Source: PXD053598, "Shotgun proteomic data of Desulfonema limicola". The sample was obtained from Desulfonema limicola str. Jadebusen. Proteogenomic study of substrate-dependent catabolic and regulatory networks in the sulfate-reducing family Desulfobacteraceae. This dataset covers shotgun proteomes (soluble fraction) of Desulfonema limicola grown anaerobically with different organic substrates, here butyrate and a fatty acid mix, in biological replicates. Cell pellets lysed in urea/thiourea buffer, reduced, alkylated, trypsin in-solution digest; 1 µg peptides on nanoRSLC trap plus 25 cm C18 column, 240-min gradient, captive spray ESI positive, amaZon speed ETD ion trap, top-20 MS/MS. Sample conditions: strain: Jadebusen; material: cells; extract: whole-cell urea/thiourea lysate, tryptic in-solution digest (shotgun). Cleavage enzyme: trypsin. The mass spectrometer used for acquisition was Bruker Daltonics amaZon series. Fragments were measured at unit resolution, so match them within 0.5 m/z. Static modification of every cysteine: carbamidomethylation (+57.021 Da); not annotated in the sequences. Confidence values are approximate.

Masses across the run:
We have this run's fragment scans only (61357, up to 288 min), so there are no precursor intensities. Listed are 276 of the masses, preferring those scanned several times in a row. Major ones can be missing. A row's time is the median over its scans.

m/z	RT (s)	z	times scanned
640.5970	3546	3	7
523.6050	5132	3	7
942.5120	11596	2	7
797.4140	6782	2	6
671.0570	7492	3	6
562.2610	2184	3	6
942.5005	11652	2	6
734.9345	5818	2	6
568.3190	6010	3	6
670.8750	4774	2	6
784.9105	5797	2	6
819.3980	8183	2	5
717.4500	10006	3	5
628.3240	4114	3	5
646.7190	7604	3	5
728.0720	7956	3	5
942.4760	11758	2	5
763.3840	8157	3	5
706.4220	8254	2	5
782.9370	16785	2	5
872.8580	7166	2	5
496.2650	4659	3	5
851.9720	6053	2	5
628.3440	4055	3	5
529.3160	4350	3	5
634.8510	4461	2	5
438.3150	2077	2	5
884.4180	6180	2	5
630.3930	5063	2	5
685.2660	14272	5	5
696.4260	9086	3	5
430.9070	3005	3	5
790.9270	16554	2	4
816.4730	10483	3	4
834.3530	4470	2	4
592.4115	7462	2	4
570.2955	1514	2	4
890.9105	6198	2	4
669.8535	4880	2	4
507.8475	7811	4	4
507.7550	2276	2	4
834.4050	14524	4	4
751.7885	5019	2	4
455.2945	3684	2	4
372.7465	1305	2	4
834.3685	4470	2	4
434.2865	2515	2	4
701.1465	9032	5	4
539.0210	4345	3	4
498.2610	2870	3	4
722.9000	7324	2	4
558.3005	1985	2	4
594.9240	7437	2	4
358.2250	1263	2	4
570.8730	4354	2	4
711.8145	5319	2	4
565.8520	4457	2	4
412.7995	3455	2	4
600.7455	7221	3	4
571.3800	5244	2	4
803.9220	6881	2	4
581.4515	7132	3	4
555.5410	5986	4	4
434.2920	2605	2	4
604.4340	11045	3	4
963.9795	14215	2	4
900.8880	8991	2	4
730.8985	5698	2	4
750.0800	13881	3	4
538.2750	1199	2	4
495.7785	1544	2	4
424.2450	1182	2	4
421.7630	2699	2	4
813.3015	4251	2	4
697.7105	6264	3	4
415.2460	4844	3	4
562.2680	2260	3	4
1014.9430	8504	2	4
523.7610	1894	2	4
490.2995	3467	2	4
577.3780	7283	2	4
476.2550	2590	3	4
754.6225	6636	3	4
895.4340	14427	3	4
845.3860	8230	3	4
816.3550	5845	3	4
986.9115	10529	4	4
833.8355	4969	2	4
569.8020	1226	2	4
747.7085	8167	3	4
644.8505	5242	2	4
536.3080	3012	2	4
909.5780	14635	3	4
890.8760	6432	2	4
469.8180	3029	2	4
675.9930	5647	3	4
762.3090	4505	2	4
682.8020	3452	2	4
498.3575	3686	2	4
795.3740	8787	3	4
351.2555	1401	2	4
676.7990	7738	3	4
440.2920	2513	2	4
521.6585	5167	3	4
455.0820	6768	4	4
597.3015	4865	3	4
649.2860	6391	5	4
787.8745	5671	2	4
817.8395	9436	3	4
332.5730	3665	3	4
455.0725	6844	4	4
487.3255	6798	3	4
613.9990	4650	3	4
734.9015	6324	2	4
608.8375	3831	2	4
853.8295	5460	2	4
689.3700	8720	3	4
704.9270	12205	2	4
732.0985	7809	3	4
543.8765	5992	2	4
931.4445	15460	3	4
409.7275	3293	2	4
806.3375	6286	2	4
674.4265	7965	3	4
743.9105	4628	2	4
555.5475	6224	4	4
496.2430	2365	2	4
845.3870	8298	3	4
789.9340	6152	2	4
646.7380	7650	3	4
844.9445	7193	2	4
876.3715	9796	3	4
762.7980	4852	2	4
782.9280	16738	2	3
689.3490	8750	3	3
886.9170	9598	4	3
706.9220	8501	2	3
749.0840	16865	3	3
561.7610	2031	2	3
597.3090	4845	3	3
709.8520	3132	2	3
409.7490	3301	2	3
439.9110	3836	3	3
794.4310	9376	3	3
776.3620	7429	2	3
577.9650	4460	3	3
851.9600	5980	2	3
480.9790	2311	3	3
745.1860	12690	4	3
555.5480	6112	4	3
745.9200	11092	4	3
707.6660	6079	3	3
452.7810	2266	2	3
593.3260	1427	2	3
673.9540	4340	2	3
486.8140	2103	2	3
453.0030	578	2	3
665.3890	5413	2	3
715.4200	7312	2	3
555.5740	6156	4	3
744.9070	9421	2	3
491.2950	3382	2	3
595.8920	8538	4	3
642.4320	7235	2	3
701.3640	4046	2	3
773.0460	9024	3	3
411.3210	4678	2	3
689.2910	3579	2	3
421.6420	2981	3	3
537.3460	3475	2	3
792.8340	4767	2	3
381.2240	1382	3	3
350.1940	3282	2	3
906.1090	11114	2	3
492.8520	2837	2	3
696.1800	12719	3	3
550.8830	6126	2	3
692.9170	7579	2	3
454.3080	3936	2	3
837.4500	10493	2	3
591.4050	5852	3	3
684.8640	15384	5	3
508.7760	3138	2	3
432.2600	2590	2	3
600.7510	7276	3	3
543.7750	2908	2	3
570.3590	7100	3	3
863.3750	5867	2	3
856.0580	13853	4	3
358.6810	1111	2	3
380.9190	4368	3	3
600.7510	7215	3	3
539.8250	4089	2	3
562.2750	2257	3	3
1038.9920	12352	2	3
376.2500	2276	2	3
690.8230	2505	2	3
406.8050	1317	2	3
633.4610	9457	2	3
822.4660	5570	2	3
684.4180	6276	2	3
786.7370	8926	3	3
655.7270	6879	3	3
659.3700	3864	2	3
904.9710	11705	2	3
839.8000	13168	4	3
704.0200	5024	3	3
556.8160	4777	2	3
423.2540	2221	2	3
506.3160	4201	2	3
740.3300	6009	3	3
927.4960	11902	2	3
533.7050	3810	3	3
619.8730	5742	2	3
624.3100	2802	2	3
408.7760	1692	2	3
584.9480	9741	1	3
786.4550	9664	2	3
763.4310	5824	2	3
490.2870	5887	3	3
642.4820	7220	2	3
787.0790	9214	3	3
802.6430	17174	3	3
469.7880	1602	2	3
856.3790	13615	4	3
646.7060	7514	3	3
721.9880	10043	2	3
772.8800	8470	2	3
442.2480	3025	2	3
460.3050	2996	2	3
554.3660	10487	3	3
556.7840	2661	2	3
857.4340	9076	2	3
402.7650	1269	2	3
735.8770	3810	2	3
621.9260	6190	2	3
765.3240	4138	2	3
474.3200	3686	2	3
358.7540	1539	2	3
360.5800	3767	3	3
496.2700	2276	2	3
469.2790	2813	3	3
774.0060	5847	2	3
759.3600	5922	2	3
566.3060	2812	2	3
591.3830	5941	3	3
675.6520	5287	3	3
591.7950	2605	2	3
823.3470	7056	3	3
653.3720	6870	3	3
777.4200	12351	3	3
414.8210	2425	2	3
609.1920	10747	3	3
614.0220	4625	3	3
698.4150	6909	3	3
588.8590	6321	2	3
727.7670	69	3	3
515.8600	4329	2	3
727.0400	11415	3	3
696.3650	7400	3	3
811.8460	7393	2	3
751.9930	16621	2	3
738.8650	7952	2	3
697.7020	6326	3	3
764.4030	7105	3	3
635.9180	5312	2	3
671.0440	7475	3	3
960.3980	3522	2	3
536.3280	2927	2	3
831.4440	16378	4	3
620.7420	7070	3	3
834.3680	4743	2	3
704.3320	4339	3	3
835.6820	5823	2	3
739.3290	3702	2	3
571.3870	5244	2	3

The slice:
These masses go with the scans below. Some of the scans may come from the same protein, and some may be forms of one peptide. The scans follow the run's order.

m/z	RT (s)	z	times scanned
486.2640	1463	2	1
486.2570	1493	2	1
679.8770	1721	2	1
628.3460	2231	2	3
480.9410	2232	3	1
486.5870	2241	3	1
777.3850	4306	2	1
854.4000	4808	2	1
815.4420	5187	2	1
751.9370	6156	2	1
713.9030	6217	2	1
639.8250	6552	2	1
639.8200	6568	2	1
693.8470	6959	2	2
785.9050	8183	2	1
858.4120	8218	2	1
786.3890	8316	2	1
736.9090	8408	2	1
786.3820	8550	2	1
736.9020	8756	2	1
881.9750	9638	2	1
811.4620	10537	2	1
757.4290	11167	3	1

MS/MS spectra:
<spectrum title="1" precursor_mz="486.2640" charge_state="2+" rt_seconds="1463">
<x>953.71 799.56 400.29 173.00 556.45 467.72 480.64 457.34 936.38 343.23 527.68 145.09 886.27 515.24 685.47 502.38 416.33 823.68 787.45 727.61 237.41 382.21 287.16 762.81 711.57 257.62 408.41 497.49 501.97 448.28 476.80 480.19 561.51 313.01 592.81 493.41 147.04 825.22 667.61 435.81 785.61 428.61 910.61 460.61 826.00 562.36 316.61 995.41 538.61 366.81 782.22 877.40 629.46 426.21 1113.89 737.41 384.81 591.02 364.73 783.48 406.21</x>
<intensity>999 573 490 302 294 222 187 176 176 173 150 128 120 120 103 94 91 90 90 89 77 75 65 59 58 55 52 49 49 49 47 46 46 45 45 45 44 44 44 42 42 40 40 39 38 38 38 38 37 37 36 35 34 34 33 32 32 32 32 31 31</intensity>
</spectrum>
Fragment matches: 147.04 (y(1)), 343.23 (y(3)), 457.34 (y(4)), 556.45 (y(5)), 685.47 (y(6)), 799.56 (y(7)), 400.29 (y(7) 2+), 435.81 (y(8) 2+), 173.00 (b(2)), 287.16 (b(3)), 416.33 (b(4)), 515.24 (b(5)), 629.46 (b(6)), 145.09 (a(2))
Peptide: TANEVNPVK
Confidence: secure
Protein: Glutamine synthetase (glnA, A0A975BDG1)

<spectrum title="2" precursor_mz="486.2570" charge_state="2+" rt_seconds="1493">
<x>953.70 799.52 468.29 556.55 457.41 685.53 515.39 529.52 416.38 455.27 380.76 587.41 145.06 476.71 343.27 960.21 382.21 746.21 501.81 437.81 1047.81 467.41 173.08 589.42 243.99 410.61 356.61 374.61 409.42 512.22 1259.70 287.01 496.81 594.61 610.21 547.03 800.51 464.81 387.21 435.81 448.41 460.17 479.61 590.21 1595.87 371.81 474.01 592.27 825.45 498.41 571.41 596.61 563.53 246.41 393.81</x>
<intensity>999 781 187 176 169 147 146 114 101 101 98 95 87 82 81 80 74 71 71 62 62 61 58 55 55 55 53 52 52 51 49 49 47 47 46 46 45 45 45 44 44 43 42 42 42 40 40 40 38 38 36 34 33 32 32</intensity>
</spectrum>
The same precursor as scan 1. Recurring here: scan 1's b(4), b(5), y(3), y(4), y(5), y(6), y(7) and y(8) 2+.
Fragment matches: 246.41 (y(2)), 343.27 (y(3)), 457.41 (y(4)), 556.55 (y(5)), 685.53 (y(6)), 799.52 (y(7)), 435.81 (y(8) 2+), 173.08 (b(2)), 416.38 (b(4)), 515.39 (b(5)), 825.45 (b(8)), 498.41 (b(5)-NH3), 145.06 (a(2)), 800.51 (y(7) isotope)
Peptide: TANEVNPVK
Confidence: secure
Protein: Glutamine synthetase (glnA, A0A975BDG1)

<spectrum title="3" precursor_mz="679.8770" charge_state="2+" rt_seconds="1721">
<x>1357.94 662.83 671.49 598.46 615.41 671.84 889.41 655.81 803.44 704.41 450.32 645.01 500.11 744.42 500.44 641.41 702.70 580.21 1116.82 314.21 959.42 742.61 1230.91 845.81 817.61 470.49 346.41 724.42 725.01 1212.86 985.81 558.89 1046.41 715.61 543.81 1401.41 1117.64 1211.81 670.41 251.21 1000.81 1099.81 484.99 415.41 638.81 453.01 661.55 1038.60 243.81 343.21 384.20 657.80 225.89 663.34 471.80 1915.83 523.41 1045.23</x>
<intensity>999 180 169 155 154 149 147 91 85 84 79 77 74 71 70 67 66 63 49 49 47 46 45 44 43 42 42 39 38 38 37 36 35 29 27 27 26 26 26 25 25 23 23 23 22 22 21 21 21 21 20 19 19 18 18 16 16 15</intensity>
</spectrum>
Fragment matches: 470.49 (y(4)), 598.46 (y(5)), 655.81 (y(6)), 742.61 (y(7)), 1116.82 (y(11)), 558.89 (y(11) 2+), 314.21 (b(3)), 704.41 (b(7)), 889.41 (b(9)), 1212.86 (b(12)), 384.20 (b(4)-NH3), 744.42 (b(8)-NH3), 671.84 (precursor-NH3 2+), 1117.64 (y(11) isotope)
Peptide: NQASDTSGKPLLK
Confidence: secure
Protein: Quinone oxidoreductase, YhdH/YhfP family (dnl_52700, A0A975BCW7)

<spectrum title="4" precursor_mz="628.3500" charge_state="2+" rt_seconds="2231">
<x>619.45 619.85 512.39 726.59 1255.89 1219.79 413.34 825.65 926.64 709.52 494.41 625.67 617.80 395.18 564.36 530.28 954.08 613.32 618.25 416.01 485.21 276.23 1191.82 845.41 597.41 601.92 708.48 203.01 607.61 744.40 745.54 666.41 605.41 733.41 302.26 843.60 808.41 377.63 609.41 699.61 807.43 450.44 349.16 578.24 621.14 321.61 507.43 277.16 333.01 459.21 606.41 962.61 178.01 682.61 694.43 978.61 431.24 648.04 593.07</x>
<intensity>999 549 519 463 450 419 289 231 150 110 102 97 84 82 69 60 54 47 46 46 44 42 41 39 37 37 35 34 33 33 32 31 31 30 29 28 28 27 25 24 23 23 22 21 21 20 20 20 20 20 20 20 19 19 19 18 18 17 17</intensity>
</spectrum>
Fragment matches: 276.23 (y(2)), 413.34 (y(3)), 512.39 (y(4)), 625.67 (y(5)), 726.59 (y(6)), 825.65 (y(7)), 926.64 (y(8)), 507.43 (y(9) 2+), 564.36 (y(10) 2+), 431.24 (b(5)), 530.28 (b(6)), 744.40 (b(8)), 843.60 (b(9)), 395.18 (y(3)-H2O), 494.41 (y(4)-H2O), 708.48 (y(6)-H2O), 709.52 (y(6)-NH3), 613.32 (b(7)-H2O), 962.61 (b(10)-H2O), 302.26 (a(4)), 619.45 (precursor-H2O 2+)
Peptide: GANSTVTIVHTR
Confidence: secure
Protein: Bifunctional protein FolD (folD, A0A975GHJ6)

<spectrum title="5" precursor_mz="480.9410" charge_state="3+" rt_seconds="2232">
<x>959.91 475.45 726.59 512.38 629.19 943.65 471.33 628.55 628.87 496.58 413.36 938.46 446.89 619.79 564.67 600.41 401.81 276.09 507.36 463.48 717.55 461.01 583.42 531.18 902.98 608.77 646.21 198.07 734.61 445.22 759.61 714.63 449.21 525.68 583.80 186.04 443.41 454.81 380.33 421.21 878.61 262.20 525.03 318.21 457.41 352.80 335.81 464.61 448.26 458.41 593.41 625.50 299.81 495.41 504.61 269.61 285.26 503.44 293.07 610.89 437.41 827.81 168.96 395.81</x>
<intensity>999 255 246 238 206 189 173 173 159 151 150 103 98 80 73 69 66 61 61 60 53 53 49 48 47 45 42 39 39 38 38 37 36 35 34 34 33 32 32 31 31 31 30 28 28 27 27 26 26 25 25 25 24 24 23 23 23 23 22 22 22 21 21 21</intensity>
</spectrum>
Relative to scan 4, the neutral mass is about 185.12 Da heavier. Shared peaks include that scan's y(4), y(5), y(6) and y(9) 2+.
Fragment matches: 512.38 (y(4)), 625.50 (y(5)), 726.59 (y(6)), 507.36 (y(9) 2+), 628.55 (y(12) 2+), 583.42 (b(12) 2+), 413.36 (y(3) or y(7) 2+), 619.79 (y(12)-H2O 2+ or y(12)-NH3 2+)
Peptide: GKGANSTVTIVHTR
Confidence: secure
Protein: Bifunctional protein FolD (folD, A0A975GHJ6)

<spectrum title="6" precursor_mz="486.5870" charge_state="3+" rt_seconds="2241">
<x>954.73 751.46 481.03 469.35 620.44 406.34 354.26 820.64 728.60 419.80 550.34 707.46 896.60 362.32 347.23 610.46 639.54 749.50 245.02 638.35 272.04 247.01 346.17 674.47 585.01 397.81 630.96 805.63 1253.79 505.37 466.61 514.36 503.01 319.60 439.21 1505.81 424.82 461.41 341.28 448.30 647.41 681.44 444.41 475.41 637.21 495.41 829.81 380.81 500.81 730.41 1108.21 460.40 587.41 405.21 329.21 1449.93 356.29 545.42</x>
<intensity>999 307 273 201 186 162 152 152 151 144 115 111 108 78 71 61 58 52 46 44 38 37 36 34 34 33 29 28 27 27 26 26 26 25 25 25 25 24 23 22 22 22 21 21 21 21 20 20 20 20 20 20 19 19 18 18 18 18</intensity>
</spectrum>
Fragment matches: 362.32 (y(4)), 620.44 (y(7)), 707.46 (y(8)), 354.26 (y(8) 2+), 820.64 (y(9)), 503.01 (y(11) 2+), 638.35 (b(7)), 751.46 (b(8)), 419.80 (b(9) 2+), 448.30 (b(10) 2+), 505.37 (b(11) 2+), 647.41 (b(15)-H2O 2+), 610.46 (a(7)), 481.03 (precursor-H2O 3+)
Peptide: MGHAGAIISGNSGTGK
Confidence: probable
Protein: Succinate--CoA ligase [ADP-forming] subunit alpha (sucD, A0A975GFM0)

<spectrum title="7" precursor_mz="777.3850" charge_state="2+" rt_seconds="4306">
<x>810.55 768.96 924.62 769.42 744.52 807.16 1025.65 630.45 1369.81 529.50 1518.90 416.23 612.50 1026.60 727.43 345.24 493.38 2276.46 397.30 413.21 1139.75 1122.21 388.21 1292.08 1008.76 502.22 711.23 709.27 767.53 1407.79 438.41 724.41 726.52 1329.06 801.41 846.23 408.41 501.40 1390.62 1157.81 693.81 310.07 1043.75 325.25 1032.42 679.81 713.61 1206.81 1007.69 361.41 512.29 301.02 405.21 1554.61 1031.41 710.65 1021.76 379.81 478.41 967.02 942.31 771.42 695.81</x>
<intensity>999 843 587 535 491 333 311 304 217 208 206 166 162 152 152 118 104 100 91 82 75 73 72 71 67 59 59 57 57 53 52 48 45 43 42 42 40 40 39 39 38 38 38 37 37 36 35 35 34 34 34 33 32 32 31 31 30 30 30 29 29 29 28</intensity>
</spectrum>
Fragment matches: 397.30 (y(3)), 713.61 (y(6)), 810.55 (y(7)), 924.62 (y(8)), 1025.65 (y(9)), 1369.81 (y(12)), 345.24 (b(3)), 416.23 (b(4)), 529.50 (b(5)), 630.45 (b(6)), 744.52 (b(7)), 1043.75 (b(10)), 1157.81 (b(11)), 1407.79 (b(13)), 493.38 (y(4)-H2O), 1007.69 (y(9)-H2O), 726.52 (b(7)-H2O), 727.43 (b(7)-NH3), 1139.75 (b(11)-H2O), 1390.62 (b(13)-NH3), 388.21 (a(4)), 501.40 (a(5)), 612.50 (b(6)-H2O or y(5))
Peptide: ALCAITNPTTNSYK
Confidence: secure
Protein: Glutamine synthetase (glnA, A0A975BDG1)

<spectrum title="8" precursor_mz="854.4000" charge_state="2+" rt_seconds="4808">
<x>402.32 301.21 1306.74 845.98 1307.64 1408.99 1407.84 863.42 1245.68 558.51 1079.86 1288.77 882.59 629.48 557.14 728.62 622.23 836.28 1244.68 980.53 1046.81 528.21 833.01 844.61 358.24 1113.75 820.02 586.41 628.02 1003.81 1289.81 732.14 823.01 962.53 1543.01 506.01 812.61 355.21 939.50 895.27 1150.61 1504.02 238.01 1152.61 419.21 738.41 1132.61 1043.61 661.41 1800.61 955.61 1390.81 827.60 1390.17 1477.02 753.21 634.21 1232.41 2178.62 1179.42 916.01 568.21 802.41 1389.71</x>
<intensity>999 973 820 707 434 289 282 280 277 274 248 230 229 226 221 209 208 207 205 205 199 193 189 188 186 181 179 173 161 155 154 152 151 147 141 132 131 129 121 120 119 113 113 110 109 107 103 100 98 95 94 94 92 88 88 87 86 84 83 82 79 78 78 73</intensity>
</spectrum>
Fragment matches: 301.21 (y(3)), 402.32 (y(4)), 558.51 (y(6)), 629.48 (y(7)), 728.62 (y(8)), 827.60 (y(9)), 955.61 (y(10)), 1113.75 (y(12)), 1477.02 (y(15)), 753.21 (b(7)), 980.53 (b(9)), 1150.61 (b(11)), 1306.74 (b(13)), 1407.84 (b(14)), 634.21 (b(6)-H2O), 863.42 (b(8)-H2O), 962.53 (b(9)-H2O), 1132.61 (b(11)-H2O), 1288.77 (b(13)-H2O), 1389.71 (b(14)-H2O), 1390.81 (b(14)-NH3), 1289.81 (b(13)-H2O isotope), 1307.64 (b(13) isotope), 1408.99 (b(14) isotope)
Peptide: ACAEYGTQVVAGVTPGK
Confidence: secure
Protein: Succinate--CoA ligase [ADP-forming] subunit alpha (sucD, A0A975GFM0)

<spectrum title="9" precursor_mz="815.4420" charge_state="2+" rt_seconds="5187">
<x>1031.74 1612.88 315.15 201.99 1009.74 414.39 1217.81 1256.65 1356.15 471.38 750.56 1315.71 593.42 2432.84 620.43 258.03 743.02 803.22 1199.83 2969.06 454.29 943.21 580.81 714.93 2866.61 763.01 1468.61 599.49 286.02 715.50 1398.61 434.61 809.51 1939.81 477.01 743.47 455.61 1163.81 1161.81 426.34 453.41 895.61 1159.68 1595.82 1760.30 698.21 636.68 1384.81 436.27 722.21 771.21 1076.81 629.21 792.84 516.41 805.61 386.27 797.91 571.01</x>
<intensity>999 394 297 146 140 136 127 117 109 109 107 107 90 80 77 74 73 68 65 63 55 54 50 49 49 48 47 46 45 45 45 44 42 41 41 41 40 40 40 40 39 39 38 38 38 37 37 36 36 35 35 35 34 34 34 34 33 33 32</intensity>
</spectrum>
Fragment matches: 750.56 (y(6)), 1031.74 (y(9)), 516.41 (y(9) 2+), 1159.68 (y(10)), 1315.71 (y(12)), 714.93 (y(13) 2+), 201.99 (b(2)), 315.15 (b(3)), 414.39 (b(4)), 471.38 (b(5)), 599.49 (b(6)), 809.51 (b(8)), 1256.65 (b(12)), 629.21 (b(12) 2+), 1356.15 (b(13)), 1199.83 (y(11)-NH3), 453.41 (b(5)-H2O), 454.29 (b(5)-NH3), 386.27 (a(4))
Peptide: SNIVGKPIANMMVQK
Confidence: secure
Protein: Bifunctional protein FolD (folD, A0A975GHJ6)

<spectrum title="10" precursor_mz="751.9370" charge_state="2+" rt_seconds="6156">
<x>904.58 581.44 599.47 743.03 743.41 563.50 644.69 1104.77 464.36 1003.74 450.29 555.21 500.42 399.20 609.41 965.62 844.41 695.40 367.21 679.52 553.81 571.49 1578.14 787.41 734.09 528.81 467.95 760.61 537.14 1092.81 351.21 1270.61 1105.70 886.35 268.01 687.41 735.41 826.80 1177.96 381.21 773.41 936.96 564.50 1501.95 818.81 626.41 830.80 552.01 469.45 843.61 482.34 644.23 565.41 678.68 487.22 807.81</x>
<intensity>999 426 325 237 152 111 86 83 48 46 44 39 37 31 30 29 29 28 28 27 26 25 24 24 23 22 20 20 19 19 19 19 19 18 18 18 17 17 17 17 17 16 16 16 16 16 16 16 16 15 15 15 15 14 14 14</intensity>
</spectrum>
Fragment matches: 464.36 (y(4)), 904.58 (y(9)), 1003.74 (y(10)), 1104.77 (y(11)), 609.41 (y(12) 2+), 644.69 (y(13) 2+), 695.40 (y(14) 2+), 500.42 (b(5)), 599.47 (b(6)), 581.44 (b(6)-H2O), 571.49 (a(6)), 743.03 (precursor-H2O 2+), 1105.70 (y(11) isotope)
Peptide: LTALTVPQGGTAFAR
Confidence: secure
Protein: Immunoglobulin-like fold-containing (dnl_07820, A0A975B4D1)

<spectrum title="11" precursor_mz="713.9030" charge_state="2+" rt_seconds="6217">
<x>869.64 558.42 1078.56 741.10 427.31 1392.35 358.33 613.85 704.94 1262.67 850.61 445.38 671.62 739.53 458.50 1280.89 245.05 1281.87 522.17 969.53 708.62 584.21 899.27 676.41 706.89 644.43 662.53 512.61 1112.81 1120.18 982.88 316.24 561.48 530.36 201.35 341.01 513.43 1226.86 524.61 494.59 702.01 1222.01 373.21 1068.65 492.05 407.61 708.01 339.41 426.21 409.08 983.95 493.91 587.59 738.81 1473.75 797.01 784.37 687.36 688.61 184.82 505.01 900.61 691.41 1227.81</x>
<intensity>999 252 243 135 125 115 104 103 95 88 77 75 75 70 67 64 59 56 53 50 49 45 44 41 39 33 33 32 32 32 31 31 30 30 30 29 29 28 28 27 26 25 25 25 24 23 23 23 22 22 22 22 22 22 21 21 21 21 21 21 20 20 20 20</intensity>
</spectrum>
Fragment matches: 458.50 (y(4)), 587.59 (y(5)), 644.43 (y(6)), 869.64 (y(8)), 492.05 (y(9) 2+), 1226.86 (y(11)), 613.85 (y(11) 2+), 201.35 (b(2)), 316.24 (b(3)), 445.38 (b(4)), 558.42 (b(5)), 969.53 (b(9)), 1068.65 (b(10)), 1280.89 (b(12)), 427.31 (b(4)-H2O), 1262.67 (b(12)-H2O), 530.36 (a(5)), 704.94 (precursor-H2O 2+), 1227.81 (y(11) isotope), 1281.87 (b(12) isotope)
Peptide: SLDELPQGEVLVK
Confidence: secure
Protein: Quinone oxidoreductase, YhdH/YhfP family (dnl_52700, A0A975BCW7)

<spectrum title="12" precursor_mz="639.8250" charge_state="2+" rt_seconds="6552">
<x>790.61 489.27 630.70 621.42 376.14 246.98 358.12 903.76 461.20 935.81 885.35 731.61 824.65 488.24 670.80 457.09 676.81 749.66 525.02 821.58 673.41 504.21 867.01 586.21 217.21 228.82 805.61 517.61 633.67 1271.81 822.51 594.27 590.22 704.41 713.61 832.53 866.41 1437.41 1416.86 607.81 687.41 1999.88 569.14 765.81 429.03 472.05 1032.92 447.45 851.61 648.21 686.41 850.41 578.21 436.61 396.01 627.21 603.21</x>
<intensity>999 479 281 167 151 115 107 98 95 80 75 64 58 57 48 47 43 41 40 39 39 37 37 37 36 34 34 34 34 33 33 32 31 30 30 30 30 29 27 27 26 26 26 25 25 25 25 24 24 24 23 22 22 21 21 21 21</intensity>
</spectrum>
Fragment matches: 447.45 (y(4)), 594.27 (y(5)), 790.61 (y(7)), 396.01 (y(7) 2+), 903.76 (y(8)), 246.98 (b(2)), 376.14 (b(3)), 489.27 (b(4)), 586.21 (b(5)), 832.53 (b(7)), 358.12 (b(3)-H2O), 461.20 (a(4)), 630.70 (precursor-H2O 2+)
Peptide: MDEIPVFNSVK
Confidence: secure
Protein: Succinate--CoA ligase [ADP-forming] subunit alpha (sucD, A0A975GFM0)

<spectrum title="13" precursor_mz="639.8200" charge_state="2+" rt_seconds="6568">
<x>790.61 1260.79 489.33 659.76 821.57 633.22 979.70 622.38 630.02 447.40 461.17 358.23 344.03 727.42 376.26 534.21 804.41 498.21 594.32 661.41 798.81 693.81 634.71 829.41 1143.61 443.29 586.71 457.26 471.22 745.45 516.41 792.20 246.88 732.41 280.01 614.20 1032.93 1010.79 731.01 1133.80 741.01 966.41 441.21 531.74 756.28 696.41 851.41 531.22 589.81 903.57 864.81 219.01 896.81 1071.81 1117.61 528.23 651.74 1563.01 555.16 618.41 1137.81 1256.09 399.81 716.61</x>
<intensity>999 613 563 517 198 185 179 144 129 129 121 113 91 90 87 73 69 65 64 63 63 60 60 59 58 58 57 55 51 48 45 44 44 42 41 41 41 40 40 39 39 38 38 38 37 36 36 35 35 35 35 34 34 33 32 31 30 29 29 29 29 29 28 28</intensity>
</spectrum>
The same precursor as scan 12 and at about the same time. Shared peaks include scan 12's b(3), b(4), y(4), y(7) and y(8).
Fragment matches: 447.40 (y(4)), 790.61 (y(7)), 903.57 (y(8)), 376.26 (b(3)), 489.33 (b(4)), 358.23 (b(3)-H2O), 471.22 (b(4)-H2O)
Peptide: MDEIPVFNSVK
Confidence: secure
Protein: Succinate--CoA ligase [ADP-forming] subunit alpha (sucD, A0A975GFM0)

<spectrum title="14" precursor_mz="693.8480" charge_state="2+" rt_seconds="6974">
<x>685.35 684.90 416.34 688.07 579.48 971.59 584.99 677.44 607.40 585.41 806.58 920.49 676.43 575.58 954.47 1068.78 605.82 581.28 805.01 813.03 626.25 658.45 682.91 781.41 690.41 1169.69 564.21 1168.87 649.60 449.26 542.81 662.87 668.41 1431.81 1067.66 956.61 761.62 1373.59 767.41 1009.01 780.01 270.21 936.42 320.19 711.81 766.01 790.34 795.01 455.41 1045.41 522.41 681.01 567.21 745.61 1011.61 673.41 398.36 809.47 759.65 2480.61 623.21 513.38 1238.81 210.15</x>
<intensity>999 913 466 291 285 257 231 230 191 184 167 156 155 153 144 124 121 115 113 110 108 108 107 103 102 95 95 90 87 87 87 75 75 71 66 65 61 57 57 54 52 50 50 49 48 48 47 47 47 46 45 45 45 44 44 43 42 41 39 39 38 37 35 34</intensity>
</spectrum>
Fragment matches: 416.34 (y(4)), 579.48 (y(5)), 806.58 (y(7)), 920.49 (y(8)), 1067.66 (y(9)), 1168.87 (y(10)), 584.99 (y(10) 2+), 658.45 (y(11) 2+), 320.19 (b(3)), 581.28 (b(5)), 971.59 (b(8)), 1068.78 (b(9)), 398.36 (y(4)-H2O), 649.60 (y(11)-H2O 2+), 449.26 (b(4)-H2O), 564.21 (b(5)-NH3), 677.44 (b(6)-NH3), 790.34 (b(7)-H2O), 954.47 (b(8)-NH3), 676.43 (b(6)-H2O or y(6)-NH3), 684.90 (precursor-H2O 2+)
Peptide: AFTFNINYPGDK
Confidence: secure
Protein: Immunoglobulin-like fold-containing (dnl_07820, A0A975B4D1)

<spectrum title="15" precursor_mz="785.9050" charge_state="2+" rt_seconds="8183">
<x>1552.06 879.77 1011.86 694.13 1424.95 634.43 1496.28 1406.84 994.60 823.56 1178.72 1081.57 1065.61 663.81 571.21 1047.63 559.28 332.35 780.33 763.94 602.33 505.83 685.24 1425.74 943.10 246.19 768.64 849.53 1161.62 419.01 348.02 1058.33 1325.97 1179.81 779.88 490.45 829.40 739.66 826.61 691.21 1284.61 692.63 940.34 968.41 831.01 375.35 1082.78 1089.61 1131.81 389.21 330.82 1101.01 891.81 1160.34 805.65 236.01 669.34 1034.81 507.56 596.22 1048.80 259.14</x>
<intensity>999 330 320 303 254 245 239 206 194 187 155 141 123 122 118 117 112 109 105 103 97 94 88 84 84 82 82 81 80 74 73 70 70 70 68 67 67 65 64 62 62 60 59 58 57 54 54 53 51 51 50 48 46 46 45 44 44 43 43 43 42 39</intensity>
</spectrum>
Fragment matches: 246.19 (y(2)), 634.43 (y(6)), 879.77 (y(8)), 1081.57 (y(10)), 694.13 (y(13) 2+), 332.35 (b(3)), 490.45 (b(5)), 692.63 (b(7)), 823.56 (b(8)), 1065.61 (b(11)), 1178.72 (b(12)), 1424.95 (b(14)), 375.35 (y(3)-H2O), 1047.63 (b(11)-H2O), 1161.62 (b(12)-NH3), 1406.84 (b(14)-H2O), 994.60 (y(9) or b(10)), 1048.80 (b(11)-H2O isotope), 1179.81 (b(12) isotope)
Peptide: AIFSASDMNGALFVK
Confidence: secure
Protein: Immunoglobulin-like fold-containing (dnl_07820, A0A975B4D1)

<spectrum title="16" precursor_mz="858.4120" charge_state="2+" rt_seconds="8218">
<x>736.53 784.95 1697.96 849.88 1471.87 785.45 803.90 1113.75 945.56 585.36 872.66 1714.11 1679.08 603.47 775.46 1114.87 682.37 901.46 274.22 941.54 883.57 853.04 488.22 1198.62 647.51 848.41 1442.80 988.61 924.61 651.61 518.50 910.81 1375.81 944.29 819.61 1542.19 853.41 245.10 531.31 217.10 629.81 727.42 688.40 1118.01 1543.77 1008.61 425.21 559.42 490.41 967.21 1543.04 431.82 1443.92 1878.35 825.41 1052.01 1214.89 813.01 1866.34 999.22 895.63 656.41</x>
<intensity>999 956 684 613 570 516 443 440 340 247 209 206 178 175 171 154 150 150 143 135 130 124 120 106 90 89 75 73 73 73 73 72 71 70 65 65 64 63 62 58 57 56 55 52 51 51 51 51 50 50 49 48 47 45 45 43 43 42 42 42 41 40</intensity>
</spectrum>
Fragment matches: 274.22 (y(2)), 518.50 (y(4)), 647.51 (y(5)), 775.46 (y(6)), 945.56 (y(8)), 1113.75 (y(10)), 1471.87 (y(13)), 736.53 (y(13) 2+), 784.95 (y(14) 2+), 245.10 (b(2)), 603.47 (b(5)), 941.54 (b(9)), 1198.62 (b(11)), 1442.80 (b(13)), 727.42 (y(13)-H2O 2+), 585.36 (b(5)-H2O), 682.37 (b(6)-H2O), 217.10 (a(2)), 849.88 (precursor-H2O 2+), 1114.87 (y(10) isotope), 1443.92 (b(13) isotope)
Peptide: FPPCTPAGIQEMIVR
Confidence: secure
Protein: Bifunctional protein FolD (folD, A0A975GHJ6)

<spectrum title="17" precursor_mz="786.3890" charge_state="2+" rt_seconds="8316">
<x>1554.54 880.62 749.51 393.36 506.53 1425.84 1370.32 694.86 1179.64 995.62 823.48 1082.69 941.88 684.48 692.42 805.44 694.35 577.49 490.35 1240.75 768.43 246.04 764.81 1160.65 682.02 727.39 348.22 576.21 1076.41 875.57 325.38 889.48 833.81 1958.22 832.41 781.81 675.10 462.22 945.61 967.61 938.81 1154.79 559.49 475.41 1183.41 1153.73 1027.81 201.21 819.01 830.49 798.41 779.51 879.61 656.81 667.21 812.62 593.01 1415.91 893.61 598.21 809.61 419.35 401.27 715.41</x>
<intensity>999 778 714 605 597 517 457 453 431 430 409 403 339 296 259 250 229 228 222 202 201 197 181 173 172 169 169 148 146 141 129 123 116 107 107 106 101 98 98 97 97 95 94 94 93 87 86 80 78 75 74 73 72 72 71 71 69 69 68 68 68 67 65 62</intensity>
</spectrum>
Relative to scan 15, this peptide measures about 0.97 Da heavier. The peaks in common include that scan's b(5), b(7), b(8) and y(13) 2+.
Fragment matches: 393.36 (y(3)), 506.53 (y(4)), 749.51 (y(7)), 880.62 (y(8)), 995.62 (y(9)), 1082.69 (y(10)), 1153.73 (y(11)), 1240.75 (y(12)), 694.35 (y(13) 2+), 419.35 (b(4)), 490.35 (b(5)), 692.42 (b(7)), 823.48 (b(8)), 1179.64 (b(12)), 1425.84 (b(14)), 401.27 (b(4)-H2O), 805.44 (b(8)-H2O), 559.49 (y(5)-H2O or b(6)-H2O), 577.49 (y(5) or b(6))
Peptide: AIFSASDMN(deam)GALFVK
Confidence: probable
Protein: Immunoglobulin-like fold-containing (dnl_07820, A0A975B4D1)

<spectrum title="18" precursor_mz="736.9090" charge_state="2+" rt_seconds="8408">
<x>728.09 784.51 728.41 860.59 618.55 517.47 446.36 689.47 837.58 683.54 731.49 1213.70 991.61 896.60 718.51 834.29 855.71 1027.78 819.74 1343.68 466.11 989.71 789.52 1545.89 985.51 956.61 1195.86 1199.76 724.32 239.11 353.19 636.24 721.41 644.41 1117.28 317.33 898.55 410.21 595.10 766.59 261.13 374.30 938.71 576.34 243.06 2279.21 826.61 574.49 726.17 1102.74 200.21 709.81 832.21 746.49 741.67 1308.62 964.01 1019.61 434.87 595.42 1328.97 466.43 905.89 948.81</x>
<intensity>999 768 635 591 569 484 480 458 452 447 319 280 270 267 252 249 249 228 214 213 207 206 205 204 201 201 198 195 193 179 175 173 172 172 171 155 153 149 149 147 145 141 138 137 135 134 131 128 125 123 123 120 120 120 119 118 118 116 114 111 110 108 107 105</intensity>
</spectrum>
Fragment matches: 317.33 (y(3)), 446.36 (y(4)), 517.47 (y(5)), 618.55 (y(6)), 731.49 (y(7)), 860.59 (y(8)), 989.71 (y(9)), 1102.74 (y(10)), 1343.68 (y(12)), 855.71 (b(7)), 956.61 (b(8)), 1027.78 (b(9)), 200.21 (y(2)-H2O), 353.19 (b(3)-H2O), 466.43 (b(4)-H2O), 595.42 (b(5)-H2O), 837.58 (b(7)-H2O), 938.71 (b(8)-H2O), 728.09 (precursor-H2O 2+)
Peptide: EQILEEITAEVAK
Confidence: secure
Protein: Bifunctional protein FolD (folD, A0A975GHJ6)

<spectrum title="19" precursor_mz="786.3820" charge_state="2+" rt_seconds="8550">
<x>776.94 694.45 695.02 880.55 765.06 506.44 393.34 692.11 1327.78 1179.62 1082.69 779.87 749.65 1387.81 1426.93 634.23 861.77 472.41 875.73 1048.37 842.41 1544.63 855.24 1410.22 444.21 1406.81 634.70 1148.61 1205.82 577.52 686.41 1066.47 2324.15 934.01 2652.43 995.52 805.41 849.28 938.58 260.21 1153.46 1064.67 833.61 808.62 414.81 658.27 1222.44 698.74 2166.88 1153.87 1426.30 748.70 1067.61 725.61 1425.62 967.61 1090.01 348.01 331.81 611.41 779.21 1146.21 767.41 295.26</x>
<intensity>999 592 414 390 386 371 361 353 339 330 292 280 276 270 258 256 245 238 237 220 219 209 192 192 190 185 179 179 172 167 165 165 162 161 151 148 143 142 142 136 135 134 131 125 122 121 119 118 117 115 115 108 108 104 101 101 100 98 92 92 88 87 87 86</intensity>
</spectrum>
The same precursor as scan 17, but 4 min later. The peaks in common include scan 17's b(14), y(3), y(4), y(7), y(8), y(10), y(11) and y(13) 2+.
Fragment matches: 393.34 (y(3)), 506.44 (y(4)), 634.23 (y(6)), 749.65 (y(7)), 880.55 (y(8)), 1082.69 (y(10)), 1153.46 (y(11)), 1387.81 (y(13)), 694.45 (y(13) 2+), 692.11 (b(7)), 938.58 (b(9)), 1066.47 (b(11)), 1179.62 (b(12)), 1425.62 (b(14)), 1064.67 (y(10)-H2O), 472.41 (b(5)-H2O), 805.41 (b(8)-H2O), 1048.37 (b(11)-H2O), 577.52 (y(5) or b(6)), 995.52 (b(10) or y(9)), 776.94 (precursor-H2O 2+), 1067.61 (b(11) isotope)
Peptide: AIFSASDMN(deam)GALFVK
Confidence: secure
Protein: Immunoglobulin-like fold-containing (dnl_07820, A0A975B4D1)

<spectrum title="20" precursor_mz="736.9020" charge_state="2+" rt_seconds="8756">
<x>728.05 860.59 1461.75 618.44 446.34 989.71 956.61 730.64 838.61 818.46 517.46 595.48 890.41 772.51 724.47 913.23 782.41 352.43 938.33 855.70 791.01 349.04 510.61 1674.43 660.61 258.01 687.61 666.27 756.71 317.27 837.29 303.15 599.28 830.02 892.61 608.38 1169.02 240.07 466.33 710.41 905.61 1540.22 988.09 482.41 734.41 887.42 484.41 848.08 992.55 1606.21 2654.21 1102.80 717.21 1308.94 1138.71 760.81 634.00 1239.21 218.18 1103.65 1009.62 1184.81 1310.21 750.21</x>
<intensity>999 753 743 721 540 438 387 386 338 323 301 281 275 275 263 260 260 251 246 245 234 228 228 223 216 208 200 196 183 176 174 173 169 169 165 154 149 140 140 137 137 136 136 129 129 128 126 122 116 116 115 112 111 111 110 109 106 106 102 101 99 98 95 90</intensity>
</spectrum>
Same precursor as scan 18, but 6 min later. Shared peaks include that scan's b(8), y(3), y(4), y(5), y(6), y(8), y(9) and y(10).
Fragment matches: 218.18 (y(2)), 317.27 (y(3)), 446.34 (y(4)), 517.46 (y(5)), 618.44 (y(6)), 860.59 (y(8)), 989.71 (y(9)), 1102.80 (y(10)), 608.38 (y(11) 2+), 484.41 (b(4)), 855.70 (b(7)), 956.61 (b(8)), 240.07 (b(2)-H2O), 466.33 (b(4)-H2O), 595.48 (b(5)-H2O), 724.47 (b(6)-H2O), 838.61 (b(7)-NH3), 1009.62 (b(9)-H2O), 1138.71 (b(10)-H2O), 728.05 (precursor-H2O 2+)
Peptide: EQILEEITAEVAK
Confidence: secure
Protein: Bifunctional protein FolD (folD, A0A975GHJ6)

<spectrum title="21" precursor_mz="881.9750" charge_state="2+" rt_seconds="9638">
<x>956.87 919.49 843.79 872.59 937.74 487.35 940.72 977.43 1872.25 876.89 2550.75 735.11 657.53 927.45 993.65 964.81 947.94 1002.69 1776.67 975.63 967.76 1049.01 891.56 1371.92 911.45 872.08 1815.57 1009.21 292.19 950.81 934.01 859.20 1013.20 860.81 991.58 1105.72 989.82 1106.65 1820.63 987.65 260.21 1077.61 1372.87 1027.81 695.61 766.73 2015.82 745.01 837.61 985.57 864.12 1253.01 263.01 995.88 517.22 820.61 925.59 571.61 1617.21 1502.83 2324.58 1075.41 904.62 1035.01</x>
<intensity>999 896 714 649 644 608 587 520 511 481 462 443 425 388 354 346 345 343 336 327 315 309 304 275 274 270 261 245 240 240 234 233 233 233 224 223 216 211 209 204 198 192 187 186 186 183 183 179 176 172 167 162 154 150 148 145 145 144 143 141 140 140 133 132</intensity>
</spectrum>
Fragment matches: 260.21 (y(2)), 487.35 (y(5)), 657.53 (y(7)), 843.79 (y(8)), 956.87 (y(9)), 1027.81 (y(10)), 1371.92 (y(13)), 292.19 (b(3)), 919.49 (b(9)), 1105.72 (b(10)), 1502.83 (b(15)), 1077.61 (a(10)), 872.59 (precursor-H2O 2+), 1372.87 (y(13) isotope)
Peptide: YAGVSQEALWGIGGILK at M+1
Confidence: secure
Protein: Glutamine synthetase (glnA, A0A975BDG1)

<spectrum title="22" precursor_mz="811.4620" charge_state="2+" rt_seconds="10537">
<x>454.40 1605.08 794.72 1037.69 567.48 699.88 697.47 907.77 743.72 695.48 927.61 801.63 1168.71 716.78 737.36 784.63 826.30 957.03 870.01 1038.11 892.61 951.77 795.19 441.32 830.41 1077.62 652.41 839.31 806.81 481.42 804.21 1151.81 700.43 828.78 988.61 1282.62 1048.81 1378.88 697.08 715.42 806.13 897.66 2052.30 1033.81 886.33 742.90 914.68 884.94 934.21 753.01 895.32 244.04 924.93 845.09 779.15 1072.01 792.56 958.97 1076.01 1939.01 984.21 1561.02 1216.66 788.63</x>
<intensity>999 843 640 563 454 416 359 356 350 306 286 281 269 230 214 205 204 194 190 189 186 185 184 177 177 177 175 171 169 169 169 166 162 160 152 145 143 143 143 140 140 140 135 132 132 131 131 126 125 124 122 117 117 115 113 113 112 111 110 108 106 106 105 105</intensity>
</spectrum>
Fragment matches: 454.40 (y(4)), 567.48 (y(5)), 695.48 (y(6)), 794.72 (y(7)), 907.77 (y(8)), 715.42 (b(7)), 927.61 (b(9)), 1168.71 (b(11)), 1378.88 (b(13)), 697.47 (b(7)-H2O), 1037.69 (b(10)-H2O)
Peptide: DDSINGILVQLPLPK
Confidence: secure
Protein: Bifunctional protein FolD (folD, A0A975GHJ6)

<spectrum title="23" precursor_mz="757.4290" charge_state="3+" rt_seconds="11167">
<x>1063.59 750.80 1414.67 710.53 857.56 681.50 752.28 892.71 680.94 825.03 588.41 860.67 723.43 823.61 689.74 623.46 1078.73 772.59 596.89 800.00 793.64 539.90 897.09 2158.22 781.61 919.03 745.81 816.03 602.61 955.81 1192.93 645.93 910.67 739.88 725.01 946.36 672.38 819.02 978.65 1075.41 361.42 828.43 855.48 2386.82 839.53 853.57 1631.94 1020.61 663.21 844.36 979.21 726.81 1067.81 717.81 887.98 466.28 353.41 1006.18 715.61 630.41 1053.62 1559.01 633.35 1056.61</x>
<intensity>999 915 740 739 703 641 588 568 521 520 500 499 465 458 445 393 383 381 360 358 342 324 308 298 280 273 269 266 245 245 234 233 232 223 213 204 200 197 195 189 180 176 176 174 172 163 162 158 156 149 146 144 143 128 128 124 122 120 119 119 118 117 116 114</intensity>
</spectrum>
Fragment matches: 361.42 (y(3)), 623.46 (y(5)), 710.53 (y(6)), 823.61 (y(7)), 910.67 (y(8)), 1078.73 (y(10)), 689.74 (y(13) 2+), 739.88 (y(14) 2+), 466.28 (b(5)), 793.64 (b(8)), 892.71 (b(9)), 539.90 (b(11) 2+), 680.94 (b(14) 2+), 955.81 (b(19) 2+), 1006.18 (b(20) 2+), 715.61 (b(15)-H2O 2+), 897.09 (b(18)-H2O 2+), 1053.62 (b(21)-H2O 2+), 596.89 (y(11) 2+ or b(12) 2+), 1192.93 (b(12) or y(11))
Peptide: VPGLVTILVGENPASISYVTLK
Confidence: probable
Protein: Bifunctional protein FolD (folD, A0A975GHJ6)

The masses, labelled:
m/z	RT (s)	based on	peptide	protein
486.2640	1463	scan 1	TANEVNPVK	glnA
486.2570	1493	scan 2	TANEVNPVK	glnA
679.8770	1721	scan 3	NQASDTSGKPLLK	Quinone oxidoreductase, YhdH/YhfP family (A0A975BCW7)
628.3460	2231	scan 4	GANSTVTIVHTR	folD
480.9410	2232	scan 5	GKGANSTVTIVHTR	folD
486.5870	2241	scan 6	MGHAGAIISGNSGTGK	sucD
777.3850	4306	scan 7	ALCAITNPTTNSYK	glnA
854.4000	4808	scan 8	ACAEYGTQVVAGVTPGK	sucD
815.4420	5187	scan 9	SNIVGKPIANMMVQK	folD
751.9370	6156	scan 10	LTALTVPQGGTAFAR	Immunoglobulin-like fold-containing (A0A975B4D1)
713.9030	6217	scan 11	SLDELPQGEVLVK	Quinone oxidoreductase, YhdH/YhfP family (A0A975BCW7)
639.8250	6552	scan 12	MDEIPVFNSVK	sucD
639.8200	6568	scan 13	MDEIPVFNSVK	sucD
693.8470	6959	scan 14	AFTFNINYPGDK	Immunoglobulin-like fold-containing (A0A975B4D1)
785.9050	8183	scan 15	AIFSASDMNGALFVK	Immunoglobulin-like fold-containing (A0A975B4D1)
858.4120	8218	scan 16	FPPCTPAGIQEMIVR	folD
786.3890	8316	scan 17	AIFSASDMN(deam)GALFVK	Immunoglobulin-like fold-containing (A0A975B4D1)
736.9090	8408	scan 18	EQILEEITAEVAK	folD
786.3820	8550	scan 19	AIFSASDMN(deam)GALFVK	Immunoglobulin-like fold-containing (A0A975B4D1)
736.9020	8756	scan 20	EQILEEITAEVAK	folD
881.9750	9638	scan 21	YAGVSQEALWGIGGILK at M+1	glnA
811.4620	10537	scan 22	DDSINGILVQLPLPK	folD
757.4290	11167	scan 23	VPGLVTILVGENPASISYVTLK	folD

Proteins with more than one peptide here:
- Scans 1, 2, 7 and 21: 3 peptides of Glutamine synthetase (glnA, A0A975BDG1). These scans cover residues 290-306, 310-323 and 451-459 of its 473 residues.
- Scans 3 and 11: 2 peptides of Quinone oxidoreductase, YhdH/YhfP family (dnl_52700, A0A975BCW7). These scans cover residues 27-39 and 204-216 of its 332 residues.
- Scans 4, 5, 9, 16, 18, 20, 22 and 23: 7 peptides of Bifunctional protein FolD (folD, A0A975GHJ6). These scans cover residues 13-25, 33-54, 89-103, 140-154 and 170-198 of its 302 residues.
- Scans 6, 8, 12 and 13: 3 peptides of Succinate--CoA ligase [ADP-forming] subunit alpha (sucD, A0A975GFM0). These scans cover residues 27-43, 48-58 and 245-260 of its 289 residues.
- Scans 10, 14, 15, 17 and 19: 3 peptides of Immunoglobulin-like fold-containing (dnl_07820, A0A975B4D1). These scans cover residues 70-81, 358-372 and 934-948 of its 1130 residues.